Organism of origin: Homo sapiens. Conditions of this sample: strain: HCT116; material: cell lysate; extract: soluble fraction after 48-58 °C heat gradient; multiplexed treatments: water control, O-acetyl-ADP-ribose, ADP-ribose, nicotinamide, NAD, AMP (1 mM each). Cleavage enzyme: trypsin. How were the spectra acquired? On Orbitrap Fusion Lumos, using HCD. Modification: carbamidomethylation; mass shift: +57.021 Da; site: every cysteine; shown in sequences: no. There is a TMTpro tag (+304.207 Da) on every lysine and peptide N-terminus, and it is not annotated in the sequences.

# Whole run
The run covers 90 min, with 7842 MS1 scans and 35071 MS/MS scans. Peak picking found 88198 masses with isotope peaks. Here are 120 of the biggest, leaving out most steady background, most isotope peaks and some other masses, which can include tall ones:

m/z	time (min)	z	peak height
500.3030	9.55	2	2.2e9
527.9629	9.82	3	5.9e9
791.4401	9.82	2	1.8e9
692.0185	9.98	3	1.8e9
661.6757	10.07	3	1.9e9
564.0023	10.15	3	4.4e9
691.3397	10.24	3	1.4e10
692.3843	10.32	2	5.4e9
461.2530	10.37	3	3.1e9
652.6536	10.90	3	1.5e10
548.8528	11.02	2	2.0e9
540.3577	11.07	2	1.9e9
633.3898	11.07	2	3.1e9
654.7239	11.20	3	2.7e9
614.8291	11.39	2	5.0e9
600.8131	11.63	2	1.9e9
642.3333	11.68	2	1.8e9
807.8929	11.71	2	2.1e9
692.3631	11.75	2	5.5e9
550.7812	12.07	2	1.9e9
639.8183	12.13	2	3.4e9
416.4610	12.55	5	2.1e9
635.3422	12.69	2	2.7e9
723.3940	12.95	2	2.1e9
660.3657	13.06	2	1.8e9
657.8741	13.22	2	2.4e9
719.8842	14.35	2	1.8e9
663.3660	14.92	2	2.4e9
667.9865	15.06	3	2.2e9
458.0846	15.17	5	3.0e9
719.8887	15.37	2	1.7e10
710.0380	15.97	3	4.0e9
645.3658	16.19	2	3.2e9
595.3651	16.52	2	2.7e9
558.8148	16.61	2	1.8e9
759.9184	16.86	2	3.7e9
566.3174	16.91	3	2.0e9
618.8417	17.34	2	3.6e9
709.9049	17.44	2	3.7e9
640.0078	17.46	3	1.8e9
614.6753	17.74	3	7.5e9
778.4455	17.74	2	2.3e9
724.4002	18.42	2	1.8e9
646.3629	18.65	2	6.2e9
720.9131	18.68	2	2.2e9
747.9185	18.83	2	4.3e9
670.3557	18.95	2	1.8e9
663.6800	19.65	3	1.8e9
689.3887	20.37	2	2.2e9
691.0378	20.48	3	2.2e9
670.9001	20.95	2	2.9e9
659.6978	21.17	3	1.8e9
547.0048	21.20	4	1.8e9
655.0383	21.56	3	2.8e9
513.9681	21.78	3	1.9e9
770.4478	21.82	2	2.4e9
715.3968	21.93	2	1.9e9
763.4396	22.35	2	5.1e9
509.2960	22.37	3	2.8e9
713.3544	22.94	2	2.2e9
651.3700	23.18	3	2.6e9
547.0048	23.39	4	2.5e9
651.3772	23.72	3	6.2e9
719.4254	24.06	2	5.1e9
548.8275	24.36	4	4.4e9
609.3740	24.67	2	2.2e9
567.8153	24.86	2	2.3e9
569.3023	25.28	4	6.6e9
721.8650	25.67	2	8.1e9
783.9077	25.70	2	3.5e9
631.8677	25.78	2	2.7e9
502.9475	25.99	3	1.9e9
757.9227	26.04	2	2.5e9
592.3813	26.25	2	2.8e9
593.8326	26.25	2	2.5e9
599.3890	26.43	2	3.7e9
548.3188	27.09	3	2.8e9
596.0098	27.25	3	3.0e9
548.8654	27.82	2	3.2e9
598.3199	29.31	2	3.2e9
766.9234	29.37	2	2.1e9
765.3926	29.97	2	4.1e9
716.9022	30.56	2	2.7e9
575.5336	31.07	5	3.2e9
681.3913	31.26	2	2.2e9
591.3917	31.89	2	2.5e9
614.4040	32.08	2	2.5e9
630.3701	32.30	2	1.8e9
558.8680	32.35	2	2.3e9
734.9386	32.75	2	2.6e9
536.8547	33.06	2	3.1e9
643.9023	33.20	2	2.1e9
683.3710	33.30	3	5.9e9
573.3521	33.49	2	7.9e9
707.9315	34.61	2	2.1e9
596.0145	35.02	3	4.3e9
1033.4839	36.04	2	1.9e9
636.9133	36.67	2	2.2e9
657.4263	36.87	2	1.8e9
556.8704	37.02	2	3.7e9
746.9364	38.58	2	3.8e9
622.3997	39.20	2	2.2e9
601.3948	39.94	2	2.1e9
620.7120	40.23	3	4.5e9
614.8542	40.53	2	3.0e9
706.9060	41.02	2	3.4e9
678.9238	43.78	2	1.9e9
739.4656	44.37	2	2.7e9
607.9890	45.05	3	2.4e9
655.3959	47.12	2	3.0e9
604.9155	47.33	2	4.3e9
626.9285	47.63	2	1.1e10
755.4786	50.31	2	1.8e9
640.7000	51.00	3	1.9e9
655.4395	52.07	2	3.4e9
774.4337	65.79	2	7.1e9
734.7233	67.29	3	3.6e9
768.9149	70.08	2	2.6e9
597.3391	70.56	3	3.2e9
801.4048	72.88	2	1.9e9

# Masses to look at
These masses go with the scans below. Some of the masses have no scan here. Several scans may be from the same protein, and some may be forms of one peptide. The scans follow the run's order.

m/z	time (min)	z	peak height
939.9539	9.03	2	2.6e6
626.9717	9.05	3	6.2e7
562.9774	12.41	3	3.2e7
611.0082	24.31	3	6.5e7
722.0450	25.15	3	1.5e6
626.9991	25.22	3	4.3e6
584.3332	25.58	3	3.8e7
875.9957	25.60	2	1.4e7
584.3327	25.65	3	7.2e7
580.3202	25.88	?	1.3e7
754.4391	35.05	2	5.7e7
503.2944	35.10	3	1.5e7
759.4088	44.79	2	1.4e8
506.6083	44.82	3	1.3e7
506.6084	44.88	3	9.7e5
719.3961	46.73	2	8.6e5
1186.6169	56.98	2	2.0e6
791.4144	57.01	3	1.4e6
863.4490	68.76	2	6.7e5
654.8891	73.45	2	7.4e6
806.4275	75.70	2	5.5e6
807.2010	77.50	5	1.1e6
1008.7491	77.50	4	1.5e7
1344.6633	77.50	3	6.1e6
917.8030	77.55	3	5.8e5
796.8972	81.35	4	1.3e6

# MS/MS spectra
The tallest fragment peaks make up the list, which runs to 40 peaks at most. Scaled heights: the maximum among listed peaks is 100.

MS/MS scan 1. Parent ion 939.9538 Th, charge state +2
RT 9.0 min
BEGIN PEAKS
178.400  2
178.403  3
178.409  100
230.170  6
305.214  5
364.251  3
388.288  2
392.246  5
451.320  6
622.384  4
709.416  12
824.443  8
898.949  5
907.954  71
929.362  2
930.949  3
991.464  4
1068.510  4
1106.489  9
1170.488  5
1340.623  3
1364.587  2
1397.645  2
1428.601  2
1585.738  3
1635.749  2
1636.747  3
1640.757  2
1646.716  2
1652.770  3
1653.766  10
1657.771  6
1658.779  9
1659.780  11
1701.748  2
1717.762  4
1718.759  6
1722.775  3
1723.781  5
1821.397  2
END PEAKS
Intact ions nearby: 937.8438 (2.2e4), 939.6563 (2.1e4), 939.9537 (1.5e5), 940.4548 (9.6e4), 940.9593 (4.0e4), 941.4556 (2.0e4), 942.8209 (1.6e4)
Rank 1: SM[Oxidation]GSQEDDSGNK (almost certain)
Protein: COP9 signalosome complex subunit 3 (COPS3, Q9UNS2)
Labelled peaks: 451.320 (y1) | 622.384 (y3) | 709.416 (y4) | 824.443 (y5) | 1068.510 (y7) | 1340.623 (y10) | 392.246 (b1) | 1170.488 (b8) | 991.464 (b7-CH4SO) | 1106.489 (b8-CH4SO) | 1364.587 (b11-CH4SO) | 364.251 (a1) | 907.954 (precursor-CH4SO++) | 930.949 (precursor-H2O++) | 305.214 (cleaved tag)

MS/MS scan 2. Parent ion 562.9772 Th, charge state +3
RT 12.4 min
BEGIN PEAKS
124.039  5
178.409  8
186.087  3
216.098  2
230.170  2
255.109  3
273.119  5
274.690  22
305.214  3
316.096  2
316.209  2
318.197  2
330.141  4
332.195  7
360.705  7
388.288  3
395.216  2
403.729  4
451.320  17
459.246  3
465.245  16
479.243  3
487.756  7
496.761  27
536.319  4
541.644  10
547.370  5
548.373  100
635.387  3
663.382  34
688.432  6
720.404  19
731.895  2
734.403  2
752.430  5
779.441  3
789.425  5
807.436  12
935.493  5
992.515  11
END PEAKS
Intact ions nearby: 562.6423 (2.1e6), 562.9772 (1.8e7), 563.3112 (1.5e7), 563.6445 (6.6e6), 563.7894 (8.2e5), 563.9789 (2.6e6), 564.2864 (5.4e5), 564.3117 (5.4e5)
Rank 1: CVVGSQGM[Oxidation]PK (almost certain)
Protein: T-complex protein 1 subunit alpha (TCP1, P17987)
Labelled peaks: 451.320 (y1) | 548.373 (y2) | 274.690 (y2++) | 752.430 (y4) | 465.245 (b1) | 663.382 (b3) | 720.404 (b4) | 807.436 (b5) | 935.493 (b6) | 992.515 (b7) | 688.432 (y4-CH4SO) | 789.425 (b5-H2O) | 536.319 (a2) | 635.387 (a3) | 779.441 (a5) | 541.644 (precursor-CH4SO+++) | 186.087 (internal QG) | 216.098 (internal SQ) | 255.109 (internal GSQ-H2O) | 273.119 (internal GSQ) | 330.141 (internal GSQG) | 305.214 (cleaved tag)

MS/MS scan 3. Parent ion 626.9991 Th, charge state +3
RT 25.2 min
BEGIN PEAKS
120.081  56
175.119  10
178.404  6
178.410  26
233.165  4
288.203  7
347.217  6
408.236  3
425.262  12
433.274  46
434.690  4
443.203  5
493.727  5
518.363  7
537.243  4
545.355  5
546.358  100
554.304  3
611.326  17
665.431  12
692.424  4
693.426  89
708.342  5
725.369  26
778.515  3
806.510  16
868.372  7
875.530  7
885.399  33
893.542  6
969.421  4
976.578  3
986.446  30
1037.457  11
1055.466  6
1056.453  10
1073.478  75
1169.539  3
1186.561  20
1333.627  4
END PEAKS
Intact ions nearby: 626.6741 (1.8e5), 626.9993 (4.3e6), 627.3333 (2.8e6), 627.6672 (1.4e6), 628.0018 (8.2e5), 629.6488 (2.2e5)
Rank 1: QLFISTCNGEHIR (almost certain)
Protein: COP9 signalosome complex subunit 3 (COPS3, Q9UNS2)
Labelled peaks: 175.119 (y1) | 288.203 (y2) | 425.262 (y3) | 554.304 (y4) | 611.326 (y5) | 725.369 (y6) | 885.399 (y7) | 443.203 (y7++) | 986.446 (y8) | 493.727 (y8++) | 1073.478 (y9) | 537.243 (y9++) | 1186.561 (y10) | 1333.627 (y11) | 433.274 (b1) | 546.358 (b2) | 693.426 (b3) | 806.510 (b4) | 893.542 (b5) | 408.236 (y3-NH3) | 708.342 (y6-NH3) | 868.372 (y7-NH3) | 434.690 (y7-NH3++) | 969.421 (y8-NH3) | 1055.466 (y9-H2O) | 1056.453 (y9-NH3) | 1169.539 (y10-NH3) | 875.530 (b5-H2O) | 976.578 (b6-H2O) | 518.363 (a2) | 665.431 (a3) | 778.515 (a4) | 120.081 (Imm-F)

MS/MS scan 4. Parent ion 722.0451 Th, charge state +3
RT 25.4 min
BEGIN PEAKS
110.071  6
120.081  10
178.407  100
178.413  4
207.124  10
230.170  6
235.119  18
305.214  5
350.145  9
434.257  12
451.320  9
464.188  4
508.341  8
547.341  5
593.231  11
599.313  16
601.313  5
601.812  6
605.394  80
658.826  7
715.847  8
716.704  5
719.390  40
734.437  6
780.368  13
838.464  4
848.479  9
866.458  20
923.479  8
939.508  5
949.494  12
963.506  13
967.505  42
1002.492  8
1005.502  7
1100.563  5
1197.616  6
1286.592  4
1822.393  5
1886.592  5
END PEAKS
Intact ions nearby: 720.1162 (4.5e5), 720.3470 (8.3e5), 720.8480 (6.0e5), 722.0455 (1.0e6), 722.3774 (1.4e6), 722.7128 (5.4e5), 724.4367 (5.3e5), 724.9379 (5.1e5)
Rank 1: ELGDFTPHDNEPGK (almost certain)
Protein: PAX3- and PAX7-binding protein 1 (PAXBP1, Q9Y5B6)
Labelled peaks: 451.320 (y1) | 508.341 (y2) | 605.394 (y3) | 734.437 (y4) | 848.479 (y5) | 963.506 (y6) | 1100.563 (y7) | 1197.616 (y8) | 599.313 (y8++) | 434.257 (b1) | 547.341 (b2) | 719.390 (b4) | 866.458 (b5) | 967.505 (b6) | 601.313 (b8++) | 658.826 (b9++) | 715.847 (b10++) | 780.368 (b11++) | 949.494 (b6-H2O) | 838.464 (a5) | 939.508 (a6) | 207.124 (internal PH-CO) | 235.119 (internal PH) | 350.145 (internal PHD) | 464.188 (internal PHDN) | 593.231 (internal PHDNE) | 110.071 (Imm-H) | 120.081 (Imm-F) | 305.214 (cleaved tag) | 601.812 (b8++ iso1)

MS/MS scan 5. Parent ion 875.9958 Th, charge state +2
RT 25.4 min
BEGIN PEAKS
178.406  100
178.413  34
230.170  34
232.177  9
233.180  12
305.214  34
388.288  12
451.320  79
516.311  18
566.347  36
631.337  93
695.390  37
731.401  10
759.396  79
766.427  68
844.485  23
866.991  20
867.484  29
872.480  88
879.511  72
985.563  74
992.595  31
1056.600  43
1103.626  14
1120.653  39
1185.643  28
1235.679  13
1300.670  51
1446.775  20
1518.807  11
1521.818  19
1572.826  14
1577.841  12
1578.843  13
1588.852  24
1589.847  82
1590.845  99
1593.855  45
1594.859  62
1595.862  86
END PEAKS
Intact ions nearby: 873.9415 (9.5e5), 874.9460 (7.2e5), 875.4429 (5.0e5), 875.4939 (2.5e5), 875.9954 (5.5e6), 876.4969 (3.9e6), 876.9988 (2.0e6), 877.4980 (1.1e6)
Rank 1: PNDQILAEDK (almost certain)
Protein: Adenosine kinase (ADK, P55263)
Labelled peaks: 451.320 (y1) | 566.347 (y2) | 695.390 (y3) | 766.427 (y4) | 879.511 (y5) | 992.595 (y6) | 1120.653 (y7) | 1235.679 (y8) | 516.311 (b2) | 631.337 (b3) | 759.396 (b4) | 872.480 (b5) | 985.563 (b6) | 1056.600 (b7) | 1185.643 (b8) | 1300.670 (b9) | 1103.626 (y7-NH3) | 731.401 (a4) | 844.485 (a5) | 866.991 (precursor-H2O++) | 867.484 (precursor-NH3++) | 305.214 (cleaved tag)

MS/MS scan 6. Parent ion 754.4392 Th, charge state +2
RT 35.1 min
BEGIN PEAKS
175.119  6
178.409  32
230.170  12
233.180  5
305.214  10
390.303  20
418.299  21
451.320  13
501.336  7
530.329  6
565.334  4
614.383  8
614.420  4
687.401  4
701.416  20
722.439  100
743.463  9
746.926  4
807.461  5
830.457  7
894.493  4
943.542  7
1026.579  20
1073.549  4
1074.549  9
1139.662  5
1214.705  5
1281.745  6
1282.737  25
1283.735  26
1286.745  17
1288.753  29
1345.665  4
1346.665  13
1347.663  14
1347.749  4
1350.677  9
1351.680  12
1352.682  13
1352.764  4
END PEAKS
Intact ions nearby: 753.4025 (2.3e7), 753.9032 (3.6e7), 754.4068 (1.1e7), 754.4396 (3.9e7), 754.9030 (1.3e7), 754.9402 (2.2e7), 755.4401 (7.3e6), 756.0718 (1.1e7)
Rank 1: IM[Oxidation]LESYK (almost certain)
Protein: COP9 signalosome complex subunit 3 (COPS3, Q9UNS2)
Labelled peaks: 451.320 (y1) | 614.383 (y2) | 701.416 (y3) | 830.457 (y4) | 943.542 (y5) | 418.299 (b1) | 565.334 (b2) | 807.461 (b4) | 894.493 (b5) | 1026.579 (y6-CH4SO) | 1073.549 (y6-NH3) | 501.336 (b2-CH4SO) | 614.420 (b3-CH4SO) | 743.463 (b4-CH4SO) | 390.303 (a1) | 722.439 (precursor-CH4SO++) | 305.214 (cleaved tag)

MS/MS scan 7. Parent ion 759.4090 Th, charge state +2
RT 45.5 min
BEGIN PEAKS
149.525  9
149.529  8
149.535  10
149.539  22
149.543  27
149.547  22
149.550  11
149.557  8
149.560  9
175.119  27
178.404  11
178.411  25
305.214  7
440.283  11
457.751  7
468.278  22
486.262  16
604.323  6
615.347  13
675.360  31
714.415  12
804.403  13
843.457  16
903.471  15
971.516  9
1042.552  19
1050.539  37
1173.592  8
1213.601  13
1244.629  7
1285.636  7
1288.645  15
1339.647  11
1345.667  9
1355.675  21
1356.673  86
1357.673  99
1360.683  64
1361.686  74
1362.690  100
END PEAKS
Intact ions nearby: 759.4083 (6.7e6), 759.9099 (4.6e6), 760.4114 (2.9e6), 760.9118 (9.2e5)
Rank 1: YFVEAGAMAVR (almost certain)
Protein: T-complex protein 1 subunit alpha (TCP1, P17987)
Labelled peaks: 175.119 (y1) | 604.323 (y6) | 675.360 (y7) | 804.403 (y8) | 903.471 (y9) | 1050.539 (y10) | 468.278 (b1) | 615.347 (b2) | 714.415 (b3) | 843.457 (b4) | 971.516 (b6) | 1042.552 (b7) | 1173.592 (b8) | 1244.629 (b9) | 440.283 (a1) | 305.214 (cleaved tag)

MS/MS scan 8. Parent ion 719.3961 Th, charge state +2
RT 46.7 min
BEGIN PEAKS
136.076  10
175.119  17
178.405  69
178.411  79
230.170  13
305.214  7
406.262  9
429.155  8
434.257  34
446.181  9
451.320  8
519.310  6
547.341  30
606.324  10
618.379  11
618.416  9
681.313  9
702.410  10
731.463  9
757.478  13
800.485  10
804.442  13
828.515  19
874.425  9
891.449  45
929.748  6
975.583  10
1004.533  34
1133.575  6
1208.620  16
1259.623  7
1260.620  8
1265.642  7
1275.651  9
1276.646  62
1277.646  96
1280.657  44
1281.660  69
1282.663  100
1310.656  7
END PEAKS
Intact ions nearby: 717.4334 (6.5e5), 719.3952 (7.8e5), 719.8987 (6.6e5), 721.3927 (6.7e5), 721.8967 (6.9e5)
Rank 1: ELPIAFCQR (almost certain)
Protein: 1,25-dihydroxyvitamin D(3) 24-hydroxylase, mitochondrial (CYP24A1, Q07973)
Labelled peaks: 175.119 (y1) | 681.313 (y5) | 891.449 (y7) | 1004.533 (y8) | 434.257 (b1) | 547.341 (b2) | 757.478 (b4) | 828.515 (b5) | 975.583 (b6) | 446.181 (y3-NH3) | 874.425 (y7-NH3) | 406.262 (a1) | 305.214 (cleaved tag)

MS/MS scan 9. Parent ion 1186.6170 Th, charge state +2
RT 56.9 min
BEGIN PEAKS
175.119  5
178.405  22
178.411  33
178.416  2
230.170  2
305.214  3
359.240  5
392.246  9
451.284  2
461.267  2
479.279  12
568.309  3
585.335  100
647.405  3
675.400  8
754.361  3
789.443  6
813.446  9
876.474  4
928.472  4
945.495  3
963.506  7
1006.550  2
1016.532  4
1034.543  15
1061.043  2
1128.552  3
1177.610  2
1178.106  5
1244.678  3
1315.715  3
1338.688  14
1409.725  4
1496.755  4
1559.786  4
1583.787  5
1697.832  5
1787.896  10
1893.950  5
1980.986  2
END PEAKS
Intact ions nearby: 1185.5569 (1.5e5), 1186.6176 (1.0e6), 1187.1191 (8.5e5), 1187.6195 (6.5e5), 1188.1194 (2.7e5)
Rank 1: SSPVNSSAPLAEDIDPELAR (almost certain)
Protein: Hepatocyte growth factor-regulated tyrosine kinase substrate (HGS, O14964)
Labelled peaks: 175.119 (y1) | 359.240 (y3) | 585.335 (y5) | 813.446 (y7) | 928.472 (y8) | 1128.552 (y10) | 1338.688 (y12) | 1409.725 (y13) | 1496.755 (y14) | 1583.787 (y15) | 1697.832 (y16) | 1893.950 (y18) | 1980.986 (y19) | 392.246 (b1) | 479.279 (b2) | 675.400 (b4) | 789.443 (b5) | 876.474 (b6) | 963.506 (b7) | 1034.543 (b8) | 1244.678 (b10) | 1315.715 (b11) | 1559.786 (b13) | 1787.896 (b15) | 568.309 (y5-NH3) | 461.267 (b2-H2O) | 945.495 (b7-H2O) | 1016.532 (b8-H2O) | 451.284 (a2) | 647.405 (a4) | 1006.550 (a8) | 1177.610 (precursor-H2O++) | 1178.106 (precursor-NH3++) | 305.214 (cleaved tag)

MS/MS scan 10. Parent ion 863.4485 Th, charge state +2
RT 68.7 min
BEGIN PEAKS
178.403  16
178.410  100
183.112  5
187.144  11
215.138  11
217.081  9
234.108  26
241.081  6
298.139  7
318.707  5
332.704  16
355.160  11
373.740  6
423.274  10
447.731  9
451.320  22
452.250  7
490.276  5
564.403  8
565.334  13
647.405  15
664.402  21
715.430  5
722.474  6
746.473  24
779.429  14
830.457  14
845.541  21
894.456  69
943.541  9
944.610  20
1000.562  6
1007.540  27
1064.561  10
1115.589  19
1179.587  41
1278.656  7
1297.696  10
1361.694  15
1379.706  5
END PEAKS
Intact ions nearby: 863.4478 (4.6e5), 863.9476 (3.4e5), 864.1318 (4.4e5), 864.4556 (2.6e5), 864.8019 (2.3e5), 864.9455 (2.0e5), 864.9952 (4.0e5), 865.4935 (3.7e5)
Rank 1: M[Oxidation]LVDDIGDVTITN (almost certain)
Protein: T-complex protein 1 subunit alpha (TCP1, P17987)
Labelled peaks: 234.108 (y2) | 452.250 (b1) | 565.334 (b2) | 664.402 (b3) | 779.429 (b4) | 894.456 (b5) | 1007.540 (b6) | 1064.561 (b7) | 1179.587 (b8) | 1278.656 (b9) | 1379.706 (b10) | 217.081 (y2-NH3) | 715.430 (b4-CH4SO) | 830.457 (b5-CH4SO) | 943.541 (b6-CH4SO) | 1000.562 (b7-CH4SO) | 1115.589 (b8-CH4SO) | 1361.694 (b10-H2O)

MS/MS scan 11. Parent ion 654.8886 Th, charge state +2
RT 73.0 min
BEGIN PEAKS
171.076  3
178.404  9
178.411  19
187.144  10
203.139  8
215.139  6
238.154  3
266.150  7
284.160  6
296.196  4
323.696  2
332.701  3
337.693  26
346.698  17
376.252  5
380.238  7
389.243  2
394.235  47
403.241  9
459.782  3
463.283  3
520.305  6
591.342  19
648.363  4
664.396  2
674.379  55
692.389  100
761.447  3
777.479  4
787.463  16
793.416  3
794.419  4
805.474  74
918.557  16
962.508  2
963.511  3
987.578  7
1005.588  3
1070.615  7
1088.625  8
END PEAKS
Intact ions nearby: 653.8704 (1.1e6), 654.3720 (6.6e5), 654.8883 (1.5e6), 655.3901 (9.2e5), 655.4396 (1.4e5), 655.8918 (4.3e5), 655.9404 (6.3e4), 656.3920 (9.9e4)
Rank 1: ASGATILSTLA (almost certain)
Protein: T-complex protein 1 subunit alpha (TCP1, P17987)
Labelled peaks: 203.139 (y2) | 376.252 (b1) | 463.283 (b2) | 520.305 (b3) | 591.342 (b4) | 692.389 (b5) | 805.474 (b6) | 918.557 (b7) | 1005.588 (b8) | 674.379 (b5-H2O) | 787.463 (b6-H2O) | 987.578 (b8-H2O) | 1088.625 (b9-H2O) | 664.396 (a5) | 777.479 (a6) | 187.144 (internal TI-CO) | 215.139 (internal TI)

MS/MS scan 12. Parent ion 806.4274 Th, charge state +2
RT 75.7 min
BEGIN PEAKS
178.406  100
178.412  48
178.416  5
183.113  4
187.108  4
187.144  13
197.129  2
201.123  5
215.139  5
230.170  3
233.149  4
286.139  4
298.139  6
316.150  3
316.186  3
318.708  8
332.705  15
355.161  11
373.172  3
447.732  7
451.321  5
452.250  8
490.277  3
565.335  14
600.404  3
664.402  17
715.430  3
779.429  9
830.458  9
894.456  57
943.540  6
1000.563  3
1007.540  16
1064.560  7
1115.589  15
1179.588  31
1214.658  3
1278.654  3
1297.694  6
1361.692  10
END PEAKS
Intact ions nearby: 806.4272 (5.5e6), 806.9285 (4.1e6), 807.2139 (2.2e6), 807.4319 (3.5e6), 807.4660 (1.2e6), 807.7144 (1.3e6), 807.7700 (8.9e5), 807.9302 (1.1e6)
Relative to scan 10, the neutral mass is about 114.04 Da lighter. Shared peaks include scan 10's b2, b3, b4, b5, b6, b7, b8 and b9.
Rank 1: M[Oxidation]LVDDIGDVTIT (almost certain)
Protein: T-complex protein 1 subunit alpha (TCP1, P17987)
Labelled peaks: 233.149 (y2) | 452.250 (b1) | 565.335 (b2) | 664.402 (b3) | 779.429 (b4) | 894.456 (b5) | 1007.540 (b6) | 1064.560 (b7) | 1179.588 (b8) | 1278.654 (b9) | 215.139 (y2-H2O) | 316.186 (y3-H2O) | 600.404 (b3-CH4SO) | 715.430 (b4-CH4SO) | 830.458 (b5-CH4SO) | 943.540 (b6-CH4SO) | 1000.563 (b7-CH4SO) | 1115.589 (b8-CH4SO) | 1214.658 (b9-CH4SO) | 1361.692 (b10-H2O) | 286.139 (internal DIG) | 298.139 (internal DVT-H2O) | 316.150 (internal DVT) | 373.172 (internal GDVT)

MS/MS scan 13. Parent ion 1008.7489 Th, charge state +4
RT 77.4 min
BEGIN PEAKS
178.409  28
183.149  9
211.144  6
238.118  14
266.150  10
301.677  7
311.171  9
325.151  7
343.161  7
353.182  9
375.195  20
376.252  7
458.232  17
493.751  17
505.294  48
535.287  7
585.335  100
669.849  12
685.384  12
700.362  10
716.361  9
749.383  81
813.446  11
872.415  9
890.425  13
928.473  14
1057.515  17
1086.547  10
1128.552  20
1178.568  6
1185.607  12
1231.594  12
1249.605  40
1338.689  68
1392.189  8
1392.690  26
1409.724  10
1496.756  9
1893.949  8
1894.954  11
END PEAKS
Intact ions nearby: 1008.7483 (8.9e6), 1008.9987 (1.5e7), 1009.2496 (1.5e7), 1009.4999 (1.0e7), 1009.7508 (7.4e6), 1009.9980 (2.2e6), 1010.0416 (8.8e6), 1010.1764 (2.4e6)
Relative to scan 9, this peptide measures about 1659.75 Da heavier. The peaks in common include that scan's y5, y7, y8, y10, y12, y13, y14 and y18.
Rank 1: AEPM[Oxidation]PSASSAPPASSLYSSPVNSSAPLAEDIDPELAR (highly likely)
Protein: Hepatocyte growth factor-regulated tyrosine kinase substrate (HGS, O14964)
Labelled peaks: 585.335 (y5) | 700.362 (y6) | 813.446 (y7) | 928.473 (y8) | 1057.515 (y9) | 1128.552 (y10) | 1338.689 (y12) | 669.849 (y12++) | 1409.724 (y13) | 1496.756 (y14) | 1893.949 (y18) | 1392.189 (y27++) | 376.252 (b1) | 505.294 (b2) | 749.383 (b4) | 1178.568 (b9) | 1249.605 (b10) | 1392.690 (y13-NH3) | 685.384 (b4-CH4SO) | 1185.607 (b10-CH4SO) | 1231.594 (b10-H2O) | 183.149 (internal PL-CO) | 211.144 (internal PL) | 266.150 (internal APP) | 311.171 (internal PVN) | 343.161 (internal PSAS) | 353.182 (internal SAPP) | 1894.954 (y18 iso1)

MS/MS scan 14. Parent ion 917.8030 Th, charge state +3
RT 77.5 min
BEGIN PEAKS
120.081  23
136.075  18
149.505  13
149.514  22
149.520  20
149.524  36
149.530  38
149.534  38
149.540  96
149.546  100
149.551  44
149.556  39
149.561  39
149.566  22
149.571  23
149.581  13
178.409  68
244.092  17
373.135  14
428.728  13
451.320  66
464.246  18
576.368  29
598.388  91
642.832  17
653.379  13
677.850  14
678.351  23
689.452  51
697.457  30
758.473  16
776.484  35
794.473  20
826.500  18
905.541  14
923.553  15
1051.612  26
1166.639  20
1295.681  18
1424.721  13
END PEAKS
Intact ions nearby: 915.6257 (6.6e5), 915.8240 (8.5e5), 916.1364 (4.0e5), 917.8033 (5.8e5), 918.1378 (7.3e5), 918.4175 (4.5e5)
Rank 1: ASLLSFQDEEEENEEVFK (almost certain)
Protein: PAX3- and PAX7-binding protein 1 (PAXBP1, Q9Y5B6)
Labelled peaks: 451.320 (y1) | 598.388 (y2) | 697.457 (y3) | 826.500 (y4) | 576.368 (b3) | 689.452 (b4) | 776.484 (b5) | 923.553 (b6) | 1051.612 (b7) | 1166.639 (b8) | 1295.681 (b9) | 1424.721 (b10) | 758.473 (b5-H2O) | 905.541 (b6-H2O) | 373.135 (internal QDE) | 120.081 (Imm-F)

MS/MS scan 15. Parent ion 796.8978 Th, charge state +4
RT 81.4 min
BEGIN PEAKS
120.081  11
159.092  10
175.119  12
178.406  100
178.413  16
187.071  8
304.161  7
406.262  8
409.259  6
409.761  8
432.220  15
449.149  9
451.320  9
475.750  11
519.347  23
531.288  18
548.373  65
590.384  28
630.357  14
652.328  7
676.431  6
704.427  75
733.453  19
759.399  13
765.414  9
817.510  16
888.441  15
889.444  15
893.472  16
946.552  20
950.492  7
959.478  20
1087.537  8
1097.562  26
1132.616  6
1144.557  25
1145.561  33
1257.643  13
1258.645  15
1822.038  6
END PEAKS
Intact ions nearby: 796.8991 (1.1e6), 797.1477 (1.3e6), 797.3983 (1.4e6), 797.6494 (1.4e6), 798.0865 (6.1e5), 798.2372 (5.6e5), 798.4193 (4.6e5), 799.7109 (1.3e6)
Rank 1: TLANLEGEETFEAAM[Oxidation]LGQAEEVVQER (almost certain)
Protein: T-complex protein 1 subunit alpha (TCP1, P17987)
Labelled peaks: 175.119 (y1) | 304.161 (y2) | 432.220 (y3) | 531.288 (y4) | 630.357 (y5) | 759.399 (y6) | 888.441 (y7) | 959.478 (y8) | 1087.537 (y9) | 1144.557 (y10) | 1257.643 (y11) | 406.262 (b1) | 519.347 (b2) | 590.384 (b3) | 704.427 (b4) | 817.510 (b5) | 946.552 (b6) | 1132.616 (b8) | 676.431 (a4) | 187.071 (internal EG) | 120.081 (Imm-F) | 889.444 (y7 iso1) | 1145.561 (y10 iso1) | 1258.645 (y11 iso1)

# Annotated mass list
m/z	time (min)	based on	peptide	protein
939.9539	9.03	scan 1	SM[Oxidation]GSQEDDSGNK	COPS3
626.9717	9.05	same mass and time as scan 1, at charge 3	SM[Oxidation]GSQEDDSGNK	COPS3
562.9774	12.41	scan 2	CVVGSQGM[Oxidation]PK	TCP1
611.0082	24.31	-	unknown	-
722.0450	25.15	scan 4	ELGDFTPHDNEPGK	PAXBP1
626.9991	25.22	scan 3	QLFISTCNGEHIR	COPS3
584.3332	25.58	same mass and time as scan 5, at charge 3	PNDQILAEDK	ADK
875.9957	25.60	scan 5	PNDQILAEDK	ADK
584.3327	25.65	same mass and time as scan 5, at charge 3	PNDQILAEDK	ADK
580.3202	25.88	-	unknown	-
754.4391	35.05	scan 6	IM[Oxidation]LESYK	COPS3
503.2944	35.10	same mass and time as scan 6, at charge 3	IM[Oxidation]LESYK	COPS3
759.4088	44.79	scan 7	YFVEAGAMAVR	TCP1
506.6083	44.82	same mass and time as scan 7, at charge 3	YFVEAGAMAVR	TCP1
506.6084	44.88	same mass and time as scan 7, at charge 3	YFVEAGAMAVR	TCP1
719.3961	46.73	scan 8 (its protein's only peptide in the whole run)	ELPIAFCQR	CYP24A1 (rests on one peptide)
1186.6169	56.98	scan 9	SSPVNSSAPLAEDIDPELAR	HGS
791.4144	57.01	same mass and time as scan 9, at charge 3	SSPVNSSAPLAEDIDPELAR	HGS
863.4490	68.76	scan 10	M[Oxidation]LVDDIGDVTITN	TCP1
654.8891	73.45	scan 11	ASGATILSTLA	TCP1
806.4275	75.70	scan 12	M[Oxidation]LVDDIGDVTIT	TCP1
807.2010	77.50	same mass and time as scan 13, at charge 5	AEPM[Oxidation]PSASSAPPASSLYSSPVNSSAPLAEDIDPELAR	HGS
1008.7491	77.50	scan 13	AEPM[Oxidation]PSASSAPPASSLYSSPVNSSAPLAEDIDPELAR	HGS
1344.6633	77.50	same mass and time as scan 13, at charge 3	AEPM[Oxidation]PSASSAPPASSLYSSPVNSSAPLAEDIDPELAR	HGS
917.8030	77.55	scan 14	ASLLSFQDEEEENEEVFK	PAXBP1
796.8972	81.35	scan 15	TLANLEGEETFEAAM[Oxidation]LGQAEEVVQER	TCP1

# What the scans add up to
- Scans 1, 3 and 6: 3 peptides of COP9 signalosome complex subunit 3 (COPS3, Q9UNS2). These scans cover residues 82-94, 219-225 and 407-418 of its 423 residues.
- Scans 2, 7, 10, 11, 12 and 15: 6 peptides of T-complex protein 1 subunit alpha (TCP1, P17987). These scans cover residues 44-56, 218-227, 299-309 and 322-355 of its 556 residues.
- Scans 4 and 14: 2 peptides of PAX3- and PAX7-binding protein 1 (PAXBP1, Q9Y5B6). These scans cover residues 104-121 and 237-250 of its 917 residues.
- Scans 9 and 13: 2 peptides of Hepatocyte growth factor-regulated tyrosine kinase substrate (HGS, O14964). These scans cover residues 292-328 of its 777 residues.